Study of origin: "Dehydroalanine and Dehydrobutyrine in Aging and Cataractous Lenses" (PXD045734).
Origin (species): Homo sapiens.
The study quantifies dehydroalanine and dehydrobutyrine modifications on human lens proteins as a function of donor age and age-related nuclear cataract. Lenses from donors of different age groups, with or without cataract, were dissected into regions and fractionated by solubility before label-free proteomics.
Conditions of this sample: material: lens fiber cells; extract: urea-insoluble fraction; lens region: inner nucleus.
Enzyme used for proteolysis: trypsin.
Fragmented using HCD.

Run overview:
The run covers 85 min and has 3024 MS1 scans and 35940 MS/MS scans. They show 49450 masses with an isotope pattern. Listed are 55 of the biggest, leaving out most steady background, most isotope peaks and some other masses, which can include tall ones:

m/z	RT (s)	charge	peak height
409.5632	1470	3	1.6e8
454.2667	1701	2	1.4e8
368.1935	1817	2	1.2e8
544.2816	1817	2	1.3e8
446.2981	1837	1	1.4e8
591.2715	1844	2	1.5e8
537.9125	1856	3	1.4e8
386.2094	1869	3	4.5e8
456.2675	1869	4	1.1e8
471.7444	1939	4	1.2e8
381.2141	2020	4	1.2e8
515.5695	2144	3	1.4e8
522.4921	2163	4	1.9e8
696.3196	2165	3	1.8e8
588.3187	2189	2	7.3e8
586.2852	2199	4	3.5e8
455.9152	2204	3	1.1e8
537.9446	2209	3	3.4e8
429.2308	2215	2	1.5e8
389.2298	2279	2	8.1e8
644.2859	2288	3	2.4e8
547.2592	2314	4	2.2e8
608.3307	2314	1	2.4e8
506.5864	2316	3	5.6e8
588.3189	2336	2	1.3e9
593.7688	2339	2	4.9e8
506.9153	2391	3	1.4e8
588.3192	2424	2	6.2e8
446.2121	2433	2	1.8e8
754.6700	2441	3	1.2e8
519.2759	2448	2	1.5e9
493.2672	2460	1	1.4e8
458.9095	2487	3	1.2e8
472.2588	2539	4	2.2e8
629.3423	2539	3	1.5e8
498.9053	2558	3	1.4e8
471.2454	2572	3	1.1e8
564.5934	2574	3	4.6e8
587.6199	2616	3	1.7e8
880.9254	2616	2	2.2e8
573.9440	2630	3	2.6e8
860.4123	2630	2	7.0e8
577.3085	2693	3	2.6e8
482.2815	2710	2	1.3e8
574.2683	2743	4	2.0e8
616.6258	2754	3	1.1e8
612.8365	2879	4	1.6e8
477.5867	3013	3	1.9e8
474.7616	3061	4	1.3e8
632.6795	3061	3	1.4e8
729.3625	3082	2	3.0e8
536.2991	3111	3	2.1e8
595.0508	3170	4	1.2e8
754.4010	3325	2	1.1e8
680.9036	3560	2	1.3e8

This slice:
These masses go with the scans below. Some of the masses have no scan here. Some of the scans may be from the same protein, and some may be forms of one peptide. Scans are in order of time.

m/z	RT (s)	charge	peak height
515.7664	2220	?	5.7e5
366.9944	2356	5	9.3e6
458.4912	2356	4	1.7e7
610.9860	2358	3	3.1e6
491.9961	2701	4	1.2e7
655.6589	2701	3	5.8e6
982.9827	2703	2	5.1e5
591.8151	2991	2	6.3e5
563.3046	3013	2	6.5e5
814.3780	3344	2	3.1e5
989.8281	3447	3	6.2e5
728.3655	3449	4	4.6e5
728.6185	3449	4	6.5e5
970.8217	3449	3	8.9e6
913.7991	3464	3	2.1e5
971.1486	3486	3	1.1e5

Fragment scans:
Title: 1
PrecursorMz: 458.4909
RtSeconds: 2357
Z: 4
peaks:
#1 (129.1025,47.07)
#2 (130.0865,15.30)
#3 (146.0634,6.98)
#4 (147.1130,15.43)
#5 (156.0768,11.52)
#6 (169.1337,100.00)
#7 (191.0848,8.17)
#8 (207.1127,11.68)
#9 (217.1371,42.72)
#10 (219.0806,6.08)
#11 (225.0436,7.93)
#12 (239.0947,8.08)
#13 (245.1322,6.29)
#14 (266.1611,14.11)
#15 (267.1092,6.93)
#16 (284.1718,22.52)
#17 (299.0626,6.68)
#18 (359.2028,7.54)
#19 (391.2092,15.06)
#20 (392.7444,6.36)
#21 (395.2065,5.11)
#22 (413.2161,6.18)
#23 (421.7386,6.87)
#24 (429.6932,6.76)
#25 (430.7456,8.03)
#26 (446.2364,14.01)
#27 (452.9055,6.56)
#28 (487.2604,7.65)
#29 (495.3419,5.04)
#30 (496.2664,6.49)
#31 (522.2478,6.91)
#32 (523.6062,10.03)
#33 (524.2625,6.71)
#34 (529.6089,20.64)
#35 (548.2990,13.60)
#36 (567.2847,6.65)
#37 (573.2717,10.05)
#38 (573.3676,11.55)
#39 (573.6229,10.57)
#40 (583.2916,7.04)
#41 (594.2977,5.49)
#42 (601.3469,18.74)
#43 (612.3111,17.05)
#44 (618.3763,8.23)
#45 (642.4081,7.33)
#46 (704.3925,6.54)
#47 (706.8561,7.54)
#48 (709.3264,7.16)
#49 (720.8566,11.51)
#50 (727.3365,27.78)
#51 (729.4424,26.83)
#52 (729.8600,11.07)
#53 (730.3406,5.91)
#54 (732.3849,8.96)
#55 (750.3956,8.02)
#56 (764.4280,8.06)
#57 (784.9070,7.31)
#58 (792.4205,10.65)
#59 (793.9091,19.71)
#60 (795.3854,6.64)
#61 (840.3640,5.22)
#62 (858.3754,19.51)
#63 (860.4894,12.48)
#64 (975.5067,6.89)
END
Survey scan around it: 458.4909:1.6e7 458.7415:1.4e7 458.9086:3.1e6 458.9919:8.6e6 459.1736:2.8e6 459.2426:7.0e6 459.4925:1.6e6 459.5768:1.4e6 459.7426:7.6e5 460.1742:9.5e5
Fragment annotation: {"y1-H2O": 129.1025, "y1-NH3": 130.0865, "y1": 147.1130, "y3 2+": 207.1127, "a2": 217.1371, "b2": 245.1322, "y2-H2O": 266.1611, "y2": 284.1718, "internal SFR": 391.2092, "y3-H2O": 395.2065, "y3": 413.2161, "y7 2+": 429.6932, "internal RPIK": 495.3419, "internal MSFR": 522.2478, "y13 3+": 529.6089, "y5-H2O": 594.2977, "y5": 612.3111, "a6": 704.3925, "y6-H2O": 709.3264, "y6": 727.3365, "b6": 732.3849, "y12 2+": 750.3956, "y13-H2O 2+": 784.9070, "y13 2+": 793.9091, "y7-H2O": 840.3640, "y7": 858.3754}
Possible sequences:
1. LMSFRPIKMDAQEHK - secure, 99%
Likely also present: RPFFPFHSPSR (3+, m/z 458.91): y3 359.2028, y4 446.2364, b4 548.2990, y5 583.2916, b6 792.4205

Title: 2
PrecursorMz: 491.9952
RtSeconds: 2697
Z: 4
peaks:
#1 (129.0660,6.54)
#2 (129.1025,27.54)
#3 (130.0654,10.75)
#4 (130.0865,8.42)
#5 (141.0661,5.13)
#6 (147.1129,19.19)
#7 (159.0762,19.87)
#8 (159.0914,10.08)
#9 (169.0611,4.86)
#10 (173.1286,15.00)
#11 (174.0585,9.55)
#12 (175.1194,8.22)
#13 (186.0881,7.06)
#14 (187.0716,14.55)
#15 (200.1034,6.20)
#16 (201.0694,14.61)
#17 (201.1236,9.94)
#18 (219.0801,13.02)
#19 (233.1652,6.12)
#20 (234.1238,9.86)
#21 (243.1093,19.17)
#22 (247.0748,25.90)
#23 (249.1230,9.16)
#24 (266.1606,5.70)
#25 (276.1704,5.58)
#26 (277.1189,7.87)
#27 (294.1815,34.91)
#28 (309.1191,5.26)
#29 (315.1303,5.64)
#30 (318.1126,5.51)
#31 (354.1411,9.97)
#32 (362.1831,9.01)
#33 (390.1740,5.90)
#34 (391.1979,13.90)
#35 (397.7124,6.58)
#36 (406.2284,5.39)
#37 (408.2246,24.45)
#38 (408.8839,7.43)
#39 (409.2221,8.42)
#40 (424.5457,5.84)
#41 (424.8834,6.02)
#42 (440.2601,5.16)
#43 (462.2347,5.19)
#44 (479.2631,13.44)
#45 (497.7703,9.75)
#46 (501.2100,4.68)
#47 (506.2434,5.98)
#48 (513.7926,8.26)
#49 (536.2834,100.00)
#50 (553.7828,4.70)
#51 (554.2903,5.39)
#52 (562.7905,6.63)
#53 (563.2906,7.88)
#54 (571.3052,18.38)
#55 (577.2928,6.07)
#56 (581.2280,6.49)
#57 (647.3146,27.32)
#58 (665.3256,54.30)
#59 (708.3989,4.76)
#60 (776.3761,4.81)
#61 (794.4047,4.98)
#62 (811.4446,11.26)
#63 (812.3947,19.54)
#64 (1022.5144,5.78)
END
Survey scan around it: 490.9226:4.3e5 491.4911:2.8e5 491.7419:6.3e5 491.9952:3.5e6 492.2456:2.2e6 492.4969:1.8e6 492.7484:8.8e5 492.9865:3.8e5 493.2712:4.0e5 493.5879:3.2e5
Fragment annotation: {"internal GA": 129.0660, "y1-H2O": 129.1025, "y1-NH3": 130.0865, "y1": 147.1129, "internal DA-CO": 159.0762, "internal IS-CO": 173.1286, "internal AN": 186.0881, "internal DA": 187.0716, "internal AQ": 200.1034, "internal IS": 201.1236, "a2": 219.0801, "internal GAN": 243.1093, "b2": 247.0748, "internal FE-CO": 249.1230, "internal HK": 266.1606, "y2-H2O": 276.1704, "internal FE": 277.1189, "y2": 294.1815, "internal DAQ": 315.1303, "b3": 318.1126, "y3-NH3": 391.1979, "y3": 408.2246, "y4-NH3": 462.2347, "y4": 479.2631, "y5": 536.2834, "y10-H2O 2+": 554.2903, "b10 2+": 577.2928, "y6-H2O": 647.3146, "y6": 665.3256, "y7": 812.3947}
Possible sequences:
1. MDAQEHKISLFEGANFK - secure, 99%

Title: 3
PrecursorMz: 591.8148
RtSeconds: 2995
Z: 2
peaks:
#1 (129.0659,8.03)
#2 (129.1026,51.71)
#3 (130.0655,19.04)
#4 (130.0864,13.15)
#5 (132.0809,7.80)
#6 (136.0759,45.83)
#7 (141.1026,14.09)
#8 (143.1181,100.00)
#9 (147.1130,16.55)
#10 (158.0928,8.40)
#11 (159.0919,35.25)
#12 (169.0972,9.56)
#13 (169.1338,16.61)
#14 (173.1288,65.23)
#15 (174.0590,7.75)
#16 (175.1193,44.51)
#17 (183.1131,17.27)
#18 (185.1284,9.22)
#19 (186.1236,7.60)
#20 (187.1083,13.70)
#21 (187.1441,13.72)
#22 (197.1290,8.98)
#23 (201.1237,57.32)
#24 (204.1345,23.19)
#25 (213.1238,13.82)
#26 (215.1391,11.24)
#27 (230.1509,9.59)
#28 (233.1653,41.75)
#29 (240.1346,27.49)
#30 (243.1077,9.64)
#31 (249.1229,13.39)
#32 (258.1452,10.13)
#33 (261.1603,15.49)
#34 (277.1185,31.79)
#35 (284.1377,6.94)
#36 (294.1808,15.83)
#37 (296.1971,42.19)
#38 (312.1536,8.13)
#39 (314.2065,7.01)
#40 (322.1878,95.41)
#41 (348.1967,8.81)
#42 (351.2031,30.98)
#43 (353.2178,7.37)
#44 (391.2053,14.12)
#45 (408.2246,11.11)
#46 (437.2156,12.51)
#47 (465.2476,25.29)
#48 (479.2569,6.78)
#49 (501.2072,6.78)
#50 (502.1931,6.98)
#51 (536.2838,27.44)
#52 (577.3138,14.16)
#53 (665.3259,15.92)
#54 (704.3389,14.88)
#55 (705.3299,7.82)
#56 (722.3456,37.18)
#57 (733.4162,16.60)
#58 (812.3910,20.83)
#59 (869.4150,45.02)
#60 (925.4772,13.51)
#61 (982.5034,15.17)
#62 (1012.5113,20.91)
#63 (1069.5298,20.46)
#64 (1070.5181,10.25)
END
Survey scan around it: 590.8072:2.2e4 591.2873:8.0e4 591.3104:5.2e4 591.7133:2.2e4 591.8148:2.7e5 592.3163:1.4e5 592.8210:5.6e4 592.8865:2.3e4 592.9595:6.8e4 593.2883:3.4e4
Relative to scan 2, the neutral mass is about 782.34 Da lighter. Recurring here: that scan's y1, y2, y3, y4 and y5.
Fragment annotation: {"y1-H2O": 129.1026, "y1-NH3": 130.0864, "y1": 147.1130, "a2": 173.1288, "b2-H2O": 183.1131, "b2": 201.1237, "internal GAN": 243.1077, "y2": 294.1808, "b3-H2O": 296.1971, "b3": 314.2065, "y3": 408.2246, "y4": 479.2569, "y5": 536.2838, "y6-H2O": 704.3389, "y6": 722.3456, "y7": 869.4150, "y8": 982.5034, "y9": 1069.5298}
Possible sequences:
1. ISLFE[Carbamidomethyl]GANFK - favoured, 75%
2. something else - outside chance, 25%

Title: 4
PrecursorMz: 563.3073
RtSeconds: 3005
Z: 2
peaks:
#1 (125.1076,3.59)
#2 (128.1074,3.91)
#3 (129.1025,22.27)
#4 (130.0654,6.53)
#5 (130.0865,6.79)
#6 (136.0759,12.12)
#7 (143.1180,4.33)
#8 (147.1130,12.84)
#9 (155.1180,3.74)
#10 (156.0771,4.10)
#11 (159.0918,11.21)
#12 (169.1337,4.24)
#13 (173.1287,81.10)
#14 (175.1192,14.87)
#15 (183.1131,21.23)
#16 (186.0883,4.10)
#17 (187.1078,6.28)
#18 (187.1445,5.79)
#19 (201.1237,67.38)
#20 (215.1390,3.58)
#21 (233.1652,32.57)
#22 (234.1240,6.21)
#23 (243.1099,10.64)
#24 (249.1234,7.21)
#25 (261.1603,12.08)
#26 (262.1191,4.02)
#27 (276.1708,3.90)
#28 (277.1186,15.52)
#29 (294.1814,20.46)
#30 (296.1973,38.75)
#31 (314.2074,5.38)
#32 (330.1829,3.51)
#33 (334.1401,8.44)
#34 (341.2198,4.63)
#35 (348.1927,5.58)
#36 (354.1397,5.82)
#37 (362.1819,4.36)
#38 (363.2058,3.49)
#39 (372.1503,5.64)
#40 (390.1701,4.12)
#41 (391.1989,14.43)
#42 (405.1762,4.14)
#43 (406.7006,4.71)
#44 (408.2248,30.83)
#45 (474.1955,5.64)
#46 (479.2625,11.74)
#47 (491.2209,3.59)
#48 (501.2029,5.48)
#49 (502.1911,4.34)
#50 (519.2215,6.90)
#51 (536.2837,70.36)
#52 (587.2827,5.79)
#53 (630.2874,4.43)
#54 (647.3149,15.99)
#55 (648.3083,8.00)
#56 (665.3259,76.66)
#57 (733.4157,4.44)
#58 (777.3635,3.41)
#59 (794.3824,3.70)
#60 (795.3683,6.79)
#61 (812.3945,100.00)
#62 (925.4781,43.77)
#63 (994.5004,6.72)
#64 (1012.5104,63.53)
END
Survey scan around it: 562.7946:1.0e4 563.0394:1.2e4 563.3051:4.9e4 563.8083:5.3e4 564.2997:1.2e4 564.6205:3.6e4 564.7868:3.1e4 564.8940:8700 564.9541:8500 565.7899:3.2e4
Compared with scan 2, the neutral mass is about 839.35 Da lighter. Shared peaks include that scan's y1, y2, y3, y4, y5, y6 and y7.
Fragment annotation: {"y1-H2O": 129.1025, "y1-NH3": 130.0865, "y1": 147.1130, "a2": 173.1287, "b2-H2O": 183.1131, "internal AN": 186.0883, "b2": 201.1237, "internal LF-CO": 233.1652, "internal NF-CO": 234.1240, "internal GAN": 243.1099, "internal FE-CO": 249.1234, "internal LF": 261.1603, "internal NF": 262.1191, "y2-H2O": 276.1708, "internal FE": 277.1186, "y2": 294.1814, "b3-H2O": 296.1973, "b3": 314.2074, "internal SLF-H2O": 330.1829, "internal FEG": 334.1401, "internal SLF": 348.1927, "internal EGAN": 372.1503, "y3-NH3": 391.1989, "internal FEGA": 405.1762, "y7 2+": 406.7006, "y3": 408.2248, "y4": 479.2625, "y5": 536.2837, "y6-H2O": 647.3149, "y6": 665.3259, "y7-H2O": 794.3824, "y7-NH3": 795.3683, "y7": 812.3945, "y8": 925.4781, "y9-H2O": 994.5004, "y9": 1012.5104}
Possible sequences:
1. ISLFEGANFK - probable, 90%

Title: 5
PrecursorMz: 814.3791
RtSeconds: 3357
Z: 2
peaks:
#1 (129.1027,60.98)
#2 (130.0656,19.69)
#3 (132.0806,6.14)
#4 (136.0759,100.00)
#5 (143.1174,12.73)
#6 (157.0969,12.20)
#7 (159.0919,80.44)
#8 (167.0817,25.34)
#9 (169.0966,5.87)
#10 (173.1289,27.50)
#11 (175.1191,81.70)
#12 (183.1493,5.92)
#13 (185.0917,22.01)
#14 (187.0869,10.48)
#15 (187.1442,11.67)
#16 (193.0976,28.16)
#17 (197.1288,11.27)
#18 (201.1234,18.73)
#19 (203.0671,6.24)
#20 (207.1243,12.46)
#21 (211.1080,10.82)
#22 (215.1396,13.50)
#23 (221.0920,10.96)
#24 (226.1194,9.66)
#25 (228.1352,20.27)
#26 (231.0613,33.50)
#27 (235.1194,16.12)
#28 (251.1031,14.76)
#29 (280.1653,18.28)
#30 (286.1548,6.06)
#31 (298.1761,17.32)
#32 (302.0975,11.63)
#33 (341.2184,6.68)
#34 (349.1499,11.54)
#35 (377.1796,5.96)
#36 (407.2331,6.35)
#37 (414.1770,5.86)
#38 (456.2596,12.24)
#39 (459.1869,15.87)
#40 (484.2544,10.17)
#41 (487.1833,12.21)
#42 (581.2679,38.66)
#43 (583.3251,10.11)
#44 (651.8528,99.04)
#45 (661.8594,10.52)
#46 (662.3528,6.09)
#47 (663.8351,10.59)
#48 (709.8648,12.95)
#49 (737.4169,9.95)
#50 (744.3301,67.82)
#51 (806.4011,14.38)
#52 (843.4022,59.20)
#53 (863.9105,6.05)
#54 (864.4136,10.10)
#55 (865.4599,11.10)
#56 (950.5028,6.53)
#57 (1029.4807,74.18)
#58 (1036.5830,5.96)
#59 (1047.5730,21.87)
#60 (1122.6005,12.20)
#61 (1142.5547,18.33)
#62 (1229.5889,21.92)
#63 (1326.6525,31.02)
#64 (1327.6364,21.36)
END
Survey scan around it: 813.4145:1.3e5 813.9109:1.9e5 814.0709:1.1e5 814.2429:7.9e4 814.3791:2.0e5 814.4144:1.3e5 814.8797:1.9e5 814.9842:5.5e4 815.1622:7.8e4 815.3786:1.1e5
Fragment annotation: {"Y immonium": 136.0759, "internal PS-CO": 157.0969, "W immonium": 159.0919, "internal PS-H2O": 167.0817, "internal AP": 169.0966, "internal SL-CO": 173.1289, "y1": 175.1191, "internal PS": 185.0917, "internal YG-CO": 193.0976, "internal SL": 201.1234, "a2": 203.0671, "internal YG": 221.0920, "b2": 231.0613, "internal PSL-H2O": 280.1653, "internal WV": 286.1548, "internal PSL": 298.1761, "b3": 302.0975, "y3": 377.1796, "internal PSLW": 484.2544, "y5": 581.2679, "internal PSLWV": 583.3251, "y11 2+": 663.8351, "y6": 744.3301, "y7": 843.4022, "y8": 1029.4807, "y9": 1142.5547, "y10": 1229.5889, "y11": 1326.6525}
Possible sequences:
1. DDAPSLWVYGFSDR - secure, 99%

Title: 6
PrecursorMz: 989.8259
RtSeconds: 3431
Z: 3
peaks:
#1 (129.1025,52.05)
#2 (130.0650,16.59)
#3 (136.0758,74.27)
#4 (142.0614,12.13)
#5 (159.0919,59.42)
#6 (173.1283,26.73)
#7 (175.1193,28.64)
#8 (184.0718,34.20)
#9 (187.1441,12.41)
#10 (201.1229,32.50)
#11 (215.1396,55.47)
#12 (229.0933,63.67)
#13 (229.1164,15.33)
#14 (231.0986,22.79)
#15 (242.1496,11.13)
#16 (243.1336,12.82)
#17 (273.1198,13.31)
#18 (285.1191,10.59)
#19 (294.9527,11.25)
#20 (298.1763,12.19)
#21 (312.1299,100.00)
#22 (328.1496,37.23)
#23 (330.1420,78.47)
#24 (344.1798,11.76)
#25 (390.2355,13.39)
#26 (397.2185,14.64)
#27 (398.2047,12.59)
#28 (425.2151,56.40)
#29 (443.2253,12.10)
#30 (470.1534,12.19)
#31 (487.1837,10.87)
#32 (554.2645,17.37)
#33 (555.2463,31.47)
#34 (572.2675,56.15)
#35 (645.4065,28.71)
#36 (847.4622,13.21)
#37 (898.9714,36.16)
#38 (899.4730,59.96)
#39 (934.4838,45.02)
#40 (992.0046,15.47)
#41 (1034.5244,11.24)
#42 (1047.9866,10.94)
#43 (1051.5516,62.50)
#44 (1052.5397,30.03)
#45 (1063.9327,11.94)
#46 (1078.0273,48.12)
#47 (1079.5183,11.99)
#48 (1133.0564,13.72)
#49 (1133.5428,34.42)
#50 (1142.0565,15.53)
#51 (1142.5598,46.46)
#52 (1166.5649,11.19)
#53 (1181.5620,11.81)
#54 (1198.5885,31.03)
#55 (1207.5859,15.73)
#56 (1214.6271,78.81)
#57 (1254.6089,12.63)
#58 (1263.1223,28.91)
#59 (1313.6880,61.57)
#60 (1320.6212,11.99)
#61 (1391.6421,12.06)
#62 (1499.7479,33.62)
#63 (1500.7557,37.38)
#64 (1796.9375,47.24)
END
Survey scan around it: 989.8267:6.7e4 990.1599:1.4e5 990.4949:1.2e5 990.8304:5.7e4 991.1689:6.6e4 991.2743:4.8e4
Fragment annotation: {"y1-H2O": 129.1025, "Y immonium": 136.0758, "W immonium": 159.0919, "internal SL-CO": 173.1283, "internal TI-CO": 187.1441, "internal SL": 201.1229, "internal TI": 215.1396, "b2": 229.0933, "internal IQ": 242.1496, "internal IE": 243.1336, "internal PSL": 298.1763, "b3-H2O": 312.1299, "b3": 330.1420, "internal TIE": 344.1798, "y4": 390.2355, "b4-H2O": 425.2151, "b4": 443.2253, "b5-NH3": 555.2463, "b5": 572.2675, "y6": 645.4065, "y8": 847.4622, "y16 2+": 898.9714, "y16 2+ iso1": 899.4730, "y17 2+": 934.4838, "y18 2+": 992.0046, "y10-NH3": 1034.5244, "y10": 1051.5516, "y20 2+": 1078.0273, "y21-H2O 2+": 1133.0564, "y21-NH3 2+": 1133.5428, "y21 2+": 1142.0565, "y22 2+": 1198.5885, "y11": 1214.6271, "y23-NH3 2+": 1254.6089, "y23 2+": 1263.1223, "y12": 1313.6880, "y16": 1796.9375}
Possible sequences:
1. [Carbamidomethyl]-GNTIEIQGDDAPSLWVYGFSDRVGSVK - favoured, 65%
2. something else - outside chance, 35%

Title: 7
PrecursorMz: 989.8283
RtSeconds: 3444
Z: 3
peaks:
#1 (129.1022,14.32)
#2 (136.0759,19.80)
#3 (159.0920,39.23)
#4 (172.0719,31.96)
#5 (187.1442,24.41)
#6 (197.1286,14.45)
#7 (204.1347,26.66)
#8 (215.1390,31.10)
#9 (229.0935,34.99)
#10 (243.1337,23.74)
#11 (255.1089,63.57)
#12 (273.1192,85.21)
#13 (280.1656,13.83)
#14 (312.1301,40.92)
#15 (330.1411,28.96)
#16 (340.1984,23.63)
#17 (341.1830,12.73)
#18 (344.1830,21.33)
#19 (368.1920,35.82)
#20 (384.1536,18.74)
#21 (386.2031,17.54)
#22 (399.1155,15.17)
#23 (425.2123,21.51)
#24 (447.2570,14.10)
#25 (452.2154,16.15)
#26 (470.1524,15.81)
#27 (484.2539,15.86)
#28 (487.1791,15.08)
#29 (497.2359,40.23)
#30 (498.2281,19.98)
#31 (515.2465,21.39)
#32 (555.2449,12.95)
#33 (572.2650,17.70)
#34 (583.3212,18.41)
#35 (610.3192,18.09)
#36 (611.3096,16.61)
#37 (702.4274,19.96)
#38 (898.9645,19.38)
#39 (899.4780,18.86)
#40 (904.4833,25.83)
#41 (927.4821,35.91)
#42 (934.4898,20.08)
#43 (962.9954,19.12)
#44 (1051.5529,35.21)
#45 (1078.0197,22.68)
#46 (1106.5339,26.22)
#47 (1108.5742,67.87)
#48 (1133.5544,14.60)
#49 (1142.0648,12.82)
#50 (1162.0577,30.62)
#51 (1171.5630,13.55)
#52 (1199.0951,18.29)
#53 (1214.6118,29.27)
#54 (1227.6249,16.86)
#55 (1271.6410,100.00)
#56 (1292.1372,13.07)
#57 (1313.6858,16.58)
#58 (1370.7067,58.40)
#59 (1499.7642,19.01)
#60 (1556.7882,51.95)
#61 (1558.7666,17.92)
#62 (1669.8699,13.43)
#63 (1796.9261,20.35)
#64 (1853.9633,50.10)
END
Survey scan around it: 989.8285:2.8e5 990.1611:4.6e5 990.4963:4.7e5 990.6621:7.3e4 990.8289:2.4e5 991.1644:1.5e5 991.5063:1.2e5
Fragment annotation: none
Possible sequences: unassigned

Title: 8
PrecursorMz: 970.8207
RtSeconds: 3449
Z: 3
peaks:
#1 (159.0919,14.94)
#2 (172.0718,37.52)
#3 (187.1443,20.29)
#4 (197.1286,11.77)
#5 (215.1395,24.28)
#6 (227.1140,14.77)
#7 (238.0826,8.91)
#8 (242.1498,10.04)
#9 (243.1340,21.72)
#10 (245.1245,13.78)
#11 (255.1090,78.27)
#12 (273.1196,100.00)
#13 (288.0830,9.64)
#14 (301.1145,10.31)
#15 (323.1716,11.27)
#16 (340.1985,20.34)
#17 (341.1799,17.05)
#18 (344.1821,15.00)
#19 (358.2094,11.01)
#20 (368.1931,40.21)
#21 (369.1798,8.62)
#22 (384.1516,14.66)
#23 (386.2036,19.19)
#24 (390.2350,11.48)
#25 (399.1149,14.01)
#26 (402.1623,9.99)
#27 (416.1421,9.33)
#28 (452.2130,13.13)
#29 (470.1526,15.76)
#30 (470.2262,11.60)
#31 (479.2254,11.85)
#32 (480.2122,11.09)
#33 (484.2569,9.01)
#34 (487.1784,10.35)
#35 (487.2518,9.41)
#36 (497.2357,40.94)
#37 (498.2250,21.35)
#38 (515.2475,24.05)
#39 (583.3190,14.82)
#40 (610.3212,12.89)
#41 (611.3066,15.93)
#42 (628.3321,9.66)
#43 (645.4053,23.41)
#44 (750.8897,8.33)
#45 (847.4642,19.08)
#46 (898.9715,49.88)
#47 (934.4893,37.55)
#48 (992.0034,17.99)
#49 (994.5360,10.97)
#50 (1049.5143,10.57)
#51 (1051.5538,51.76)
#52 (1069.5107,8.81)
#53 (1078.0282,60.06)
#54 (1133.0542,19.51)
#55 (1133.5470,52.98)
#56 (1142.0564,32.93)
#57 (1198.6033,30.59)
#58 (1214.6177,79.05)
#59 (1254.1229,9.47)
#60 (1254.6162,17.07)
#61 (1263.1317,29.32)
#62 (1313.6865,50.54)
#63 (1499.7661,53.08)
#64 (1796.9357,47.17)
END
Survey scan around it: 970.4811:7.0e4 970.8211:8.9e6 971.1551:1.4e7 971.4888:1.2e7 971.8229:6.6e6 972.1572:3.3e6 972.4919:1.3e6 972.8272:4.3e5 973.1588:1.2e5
Fragment annotation: {"W immonium": 159.0919, "b2": 172.0718, "internal TI-CO": 187.1443, "internal TI-H2O": 197.1286, "internal TI": 215.1395, "internal IQ": 242.1498, "internal IE": 243.1340, "a3": 245.1245, "b3-H2O": 255.1090, "b3": 273.1196, "internal GDD": 288.0830, "internal QGD": 301.1145, "internal TIE": 344.1821, "a4": 358.2094, "b4-H2O": 368.1931, "b4-NH3": 369.1798, "b4": 386.2036, "y4": 390.2350, "internal QGDD": 416.1421, "internal PSLW": 484.2569, "a5": 487.2518, "b5-H2O": 497.2357, "b5-NH3": 498.2250, "b5": 515.2475, "b6-H2O": 610.3212, "b6-NH3": 611.3066, "b6": 628.3321, "y6": 645.4053, "y8": 847.4642, "y16 2+": 898.9715, "y17 2+": 934.4893, "y18 2+": 992.0034, "y9": 994.5360, "y19 2+": 1049.5143, "y10": 1051.5538, "y20-NH3 2+": 1069.5107, "y20 2+": 1078.0282, "y21-H2O 2+": 1133.0542, "y21-NH3 2+": 1133.5470, "y21 2+": 1142.0564, "y22 2+": 1198.6033, "y11": 1214.6177, "y23-H2O 2+": 1254.1229, "y23-NH3 2+": 1254.6162, "y23 2+": 1263.1317, "y12": 1313.6865, "y13": 1499.7661, "y16": 1796.9357}
Possible sequences:
1. GNTIEIQGDDAPSLWVYGFSDRVGSVK - secure, 99%

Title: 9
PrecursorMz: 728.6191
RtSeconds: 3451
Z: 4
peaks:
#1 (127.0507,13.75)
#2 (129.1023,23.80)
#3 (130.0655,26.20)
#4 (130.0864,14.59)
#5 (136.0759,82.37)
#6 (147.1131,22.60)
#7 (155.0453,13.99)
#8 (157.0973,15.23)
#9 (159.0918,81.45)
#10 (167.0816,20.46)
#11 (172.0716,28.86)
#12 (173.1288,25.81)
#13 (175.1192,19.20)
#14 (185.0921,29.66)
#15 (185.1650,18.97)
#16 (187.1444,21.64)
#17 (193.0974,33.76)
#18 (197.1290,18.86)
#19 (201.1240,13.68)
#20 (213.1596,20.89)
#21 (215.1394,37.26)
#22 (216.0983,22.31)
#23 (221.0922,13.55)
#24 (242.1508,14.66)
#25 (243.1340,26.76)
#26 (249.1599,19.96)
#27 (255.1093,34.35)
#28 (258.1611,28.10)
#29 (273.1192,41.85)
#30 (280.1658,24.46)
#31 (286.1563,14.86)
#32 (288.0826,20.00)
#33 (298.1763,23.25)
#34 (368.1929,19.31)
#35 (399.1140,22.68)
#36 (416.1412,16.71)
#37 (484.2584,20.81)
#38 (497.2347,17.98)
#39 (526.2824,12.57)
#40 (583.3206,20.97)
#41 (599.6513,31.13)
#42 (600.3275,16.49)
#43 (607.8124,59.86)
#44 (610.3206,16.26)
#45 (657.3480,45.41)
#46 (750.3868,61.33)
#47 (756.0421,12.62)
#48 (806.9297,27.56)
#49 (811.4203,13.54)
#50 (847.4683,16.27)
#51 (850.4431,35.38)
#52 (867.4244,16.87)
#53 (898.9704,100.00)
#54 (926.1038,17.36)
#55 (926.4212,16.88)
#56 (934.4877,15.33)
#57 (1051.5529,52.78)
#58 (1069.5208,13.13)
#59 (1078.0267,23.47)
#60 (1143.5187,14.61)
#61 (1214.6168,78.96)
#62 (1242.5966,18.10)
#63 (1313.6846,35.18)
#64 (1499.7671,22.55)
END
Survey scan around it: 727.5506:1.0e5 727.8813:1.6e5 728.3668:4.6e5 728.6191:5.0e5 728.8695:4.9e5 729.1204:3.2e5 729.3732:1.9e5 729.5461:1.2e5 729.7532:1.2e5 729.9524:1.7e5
Fragment annotation: {"y1-H2O": 129.1023, "y1-NH3": 130.0864, "Y immonium": 136.0759, "y1": 147.1131, "b2-NH3": 155.0453, "internal VG": 157.0973, "W immonium": 159.0918, "internal PS-H2O": 167.0816, "b2": 172.0716, "internal SL-CO": 173.1288, "internal PS": 185.0921, "internal TI-CO": 187.1444, "internal YG-CO": 193.0974, "internal TI-H2O": 197.1290, "internal SL": 201.1240, "internal TI": 215.1394, "internal NT": 216.0983, "internal YG": 221.0922, "internal IQ": 242.1508, "internal IE": 243.1340, "b3-H2O": 255.1093, "internal WV-CO": 258.1611, "b3": 273.1192, "internal PSL-H2O": 280.1658, "internal WV": 286.1563, "internal GDD": 288.0826, "internal PSL": 298.1763, "b4-H2O": 368.1929, "internal QGDD": 416.1412, "internal PSLW": 484.2584, "b5-H2O": 497.2347, "y10 2+": 526.2824, "internal PSLWV": 583.3206, "y16 3+": 599.6513, "y11 2+": 607.8124, "b6-H2O": 610.3206, "y12 2+": 657.3480, "y13 2+": 750.3868, "y14 2+": 806.9297, "y8": 847.4683, "y15 2+": 850.4431, "y16 2+": 898.9704, "y17 2+": 934.4877, "y10": 1051.5529, "y20-NH3 2+": 1069.5208, "y20 2+": 1078.0267, "y11": 1214.6168, "y12": 1313.6846, "y13": 1499.7671}
Possible sequences:
1. GNTIEIQGDDAPSLWVYGFSDRVGSVK via the M+1 peak - secure, 98%

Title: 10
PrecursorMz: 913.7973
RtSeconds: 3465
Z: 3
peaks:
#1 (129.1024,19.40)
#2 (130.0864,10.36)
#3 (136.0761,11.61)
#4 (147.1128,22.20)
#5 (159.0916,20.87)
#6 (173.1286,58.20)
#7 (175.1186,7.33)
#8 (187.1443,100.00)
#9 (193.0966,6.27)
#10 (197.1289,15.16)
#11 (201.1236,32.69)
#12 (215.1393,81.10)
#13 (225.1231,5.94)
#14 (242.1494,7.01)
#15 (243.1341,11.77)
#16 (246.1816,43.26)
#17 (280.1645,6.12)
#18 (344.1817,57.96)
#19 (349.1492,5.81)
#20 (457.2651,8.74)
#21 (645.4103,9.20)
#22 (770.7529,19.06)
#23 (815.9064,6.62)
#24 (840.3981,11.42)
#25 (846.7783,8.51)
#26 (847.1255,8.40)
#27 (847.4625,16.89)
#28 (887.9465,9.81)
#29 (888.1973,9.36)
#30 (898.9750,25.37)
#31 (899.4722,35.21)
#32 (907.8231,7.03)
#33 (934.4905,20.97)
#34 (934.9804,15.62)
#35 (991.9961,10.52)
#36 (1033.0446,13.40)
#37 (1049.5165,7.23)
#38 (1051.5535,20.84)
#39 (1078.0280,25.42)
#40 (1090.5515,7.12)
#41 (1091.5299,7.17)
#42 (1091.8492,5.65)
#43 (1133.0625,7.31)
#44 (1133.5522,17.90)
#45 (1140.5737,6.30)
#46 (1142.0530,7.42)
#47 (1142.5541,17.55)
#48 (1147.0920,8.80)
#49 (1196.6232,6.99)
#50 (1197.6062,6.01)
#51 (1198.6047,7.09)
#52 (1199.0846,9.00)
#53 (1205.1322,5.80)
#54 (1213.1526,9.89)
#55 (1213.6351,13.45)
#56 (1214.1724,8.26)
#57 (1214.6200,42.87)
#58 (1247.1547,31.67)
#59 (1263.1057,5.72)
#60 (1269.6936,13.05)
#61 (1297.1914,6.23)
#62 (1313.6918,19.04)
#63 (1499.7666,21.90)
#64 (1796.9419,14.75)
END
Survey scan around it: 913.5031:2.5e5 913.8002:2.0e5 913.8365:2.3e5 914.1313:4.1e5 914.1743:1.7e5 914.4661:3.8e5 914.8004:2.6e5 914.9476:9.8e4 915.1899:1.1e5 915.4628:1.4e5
Compared with scan 8, this peptide measures about 171.07 Da lighter. The peaks in common include scan 8's y16 2+, y17 2+, y18 2+, y19 2+, y20 2+, y21 2+, y22 2+ and y23 2+. Shifted by that mass: scan 8's b4 to 215.1393 (b2 here), b5 to 344.1817 (b3 here), b6 to 457.2651 (b4 here).
Fragment annotation: {"y1-H2O": 129.1024, "y1-NH3": 130.0864, "Y immonium": 136.0761, "y1": 147.1128, "W immonium": 159.0916, "internal SL-CO": 173.1286, "a2": 187.1443, "b2-H2O": 197.1289, "internal SL": 201.1236, "b2": 215.1393, "internal IE-H2O": 225.1231, "internal IQ": 242.1494, "internal IE": 243.1341, "y2": 246.1816, "b3": 344.1817, "b4": 457.2651, "y6": 645.4103, "y8": 847.4625, "y16 2+": 898.9750, "y16 2+ iso1": 899.4722, "y17 2+": 934.4905, "y18 2+": 991.9961, "y19 2+": 1049.5165, "y10": 1051.5535, "y20 2+": 1078.0280, "y21-H2O 2+": 1133.0625, "y21-NH3 2+": 1133.5522, "y21 2+": 1142.0530, "y21 2+ iso1": 1142.5541, "y11-NH3": 1197.6062, "y22 2+": 1198.6047, "y11": 1214.6200, "y23 2+": 1263.1057, "y12": 1313.6918, "y13": 1499.7666, "y16": 1796.9419}
Possible sequences:
1. TIEIQGDDAPSLWVYGFSDRVGSVK - secure, 99%

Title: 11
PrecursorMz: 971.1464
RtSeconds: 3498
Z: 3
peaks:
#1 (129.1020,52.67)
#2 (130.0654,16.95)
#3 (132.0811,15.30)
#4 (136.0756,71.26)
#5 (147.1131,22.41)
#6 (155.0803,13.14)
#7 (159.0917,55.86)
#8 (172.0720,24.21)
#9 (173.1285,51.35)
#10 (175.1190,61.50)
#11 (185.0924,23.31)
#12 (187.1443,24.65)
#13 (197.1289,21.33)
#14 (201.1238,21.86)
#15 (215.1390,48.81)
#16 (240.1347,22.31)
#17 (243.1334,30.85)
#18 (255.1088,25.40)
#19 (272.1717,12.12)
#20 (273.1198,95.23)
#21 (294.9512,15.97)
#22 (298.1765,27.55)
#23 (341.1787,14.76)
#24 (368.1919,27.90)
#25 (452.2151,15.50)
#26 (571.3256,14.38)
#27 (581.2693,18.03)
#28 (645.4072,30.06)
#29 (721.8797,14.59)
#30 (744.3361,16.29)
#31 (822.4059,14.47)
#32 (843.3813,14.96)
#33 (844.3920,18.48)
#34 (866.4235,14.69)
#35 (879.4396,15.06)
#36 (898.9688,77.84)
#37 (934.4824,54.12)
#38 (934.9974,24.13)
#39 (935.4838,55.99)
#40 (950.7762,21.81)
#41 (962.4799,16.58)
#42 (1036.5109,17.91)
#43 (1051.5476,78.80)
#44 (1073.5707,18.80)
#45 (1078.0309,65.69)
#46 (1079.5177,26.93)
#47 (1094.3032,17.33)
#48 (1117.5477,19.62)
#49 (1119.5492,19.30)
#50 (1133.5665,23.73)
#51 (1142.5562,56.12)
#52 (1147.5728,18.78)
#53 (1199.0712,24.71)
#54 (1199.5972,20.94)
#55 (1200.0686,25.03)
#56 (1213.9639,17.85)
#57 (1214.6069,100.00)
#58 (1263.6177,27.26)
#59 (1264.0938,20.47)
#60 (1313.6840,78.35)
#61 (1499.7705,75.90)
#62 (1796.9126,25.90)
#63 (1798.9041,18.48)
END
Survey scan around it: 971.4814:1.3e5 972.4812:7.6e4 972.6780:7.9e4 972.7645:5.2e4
Compared with scan 8, this peptide measures about 0.98 Da heavier. Shared peaks include scan 8's y10, y11, y12, y13, y16, y16 2+, y17 2+ and y20 2+. Moved by the same mass, divided by the ion's charge: scan 8's y21 2+ to 1142.5562, y22 2+ to 1199.0712, y23 2+ to 1263.6177.
Fragment annotation: {"y1-H2O": 129.1020, "Y immonium": 136.0756, "y1": 147.1131, "W immonium": 159.0917, "b2": 172.0720, "internal SL-CO": 173.1285, "internal PS": 185.0924, "internal TI-CO": 187.1443, "internal TI-H2O": 197.1289, "internal SL": 201.1238, "internal TI": 215.1390, "internal IE": 243.1334, "b3-H2O": 255.1088, "b3": 273.1198, "internal PSL": 298.1765, "b4-H2O": 368.1919, "y6": 645.4072, "y16 2+": 898.9688, "y17 2+": 934.4824, "y10": 1051.5476, "y20 2+": 1078.0309, "y21 2+": 1142.5562, "y22 2+": 1199.0712, "y11": 1214.6069, "y23 2+": 1263.6177, "y12": 1313.6840, "y13": 1499.7705, "y16": 1796.9126}
Possible sequences:
1. GNTIEIQ[Deamidated]GDDAPSLWVYGFSDRVGSVK - secure, 98%

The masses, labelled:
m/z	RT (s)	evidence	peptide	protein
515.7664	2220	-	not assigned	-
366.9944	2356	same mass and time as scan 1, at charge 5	LMSFRPIKMDAQEHK	CRYBB1
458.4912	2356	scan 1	LMSFRPIKMDAQEHK	CRYBB1
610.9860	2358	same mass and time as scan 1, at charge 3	LMSFRPIKMDAQEHK	CRYBB1
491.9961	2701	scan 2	MDAQEHKISLFEGANFK	CRYBB1
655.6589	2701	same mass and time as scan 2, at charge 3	MDAQEHKISLFEGANFK	CRYBB1
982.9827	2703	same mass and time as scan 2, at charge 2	MDAQEHKISLFEGANFK	CRYBB1
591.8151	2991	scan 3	ISLFE[Carbamidomethyl]GANFK (uncertain)	CRYBB1, if the peptide is right
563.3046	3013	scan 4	ISLFEGANFK	CRYBB1
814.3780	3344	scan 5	DDAPSLWVYGFSDR	CRYBB1
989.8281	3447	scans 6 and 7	[Carbamidomethyl]-GNTIEIQGDDAPSLWVYGFSDRVGSVK (uncertain)	CRYBB1, if the peptide is right
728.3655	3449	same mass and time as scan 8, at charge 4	GNTIEIQGDDAPSLWVYGFSDRVGSVK	CRYBB1
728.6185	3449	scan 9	GNTIEIQGDDAPSLWVYGFSDRVGSVK via the M+1 peak	CRYBB1
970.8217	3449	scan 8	GNTIEIQGDDAPSLWVYGFSDRVGSVK	CRYBB1
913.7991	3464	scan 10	TIEIQGDDAPSLWVYGFSDRVGSVK	CRYBB1
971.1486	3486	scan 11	GNTIEIQ[Deamidated]GDDAPSLWVYGFSDRVGSVK	CRYBB1

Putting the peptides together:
- Scans 1, 2, 4, 5, 8, 9, 10 and 11: 6 peptides of Beta-crystallin B1 (CRYBB1, P53674). These scans cover residues 136-187 of its 252 residues. Scans 3 and 6 may belong here too.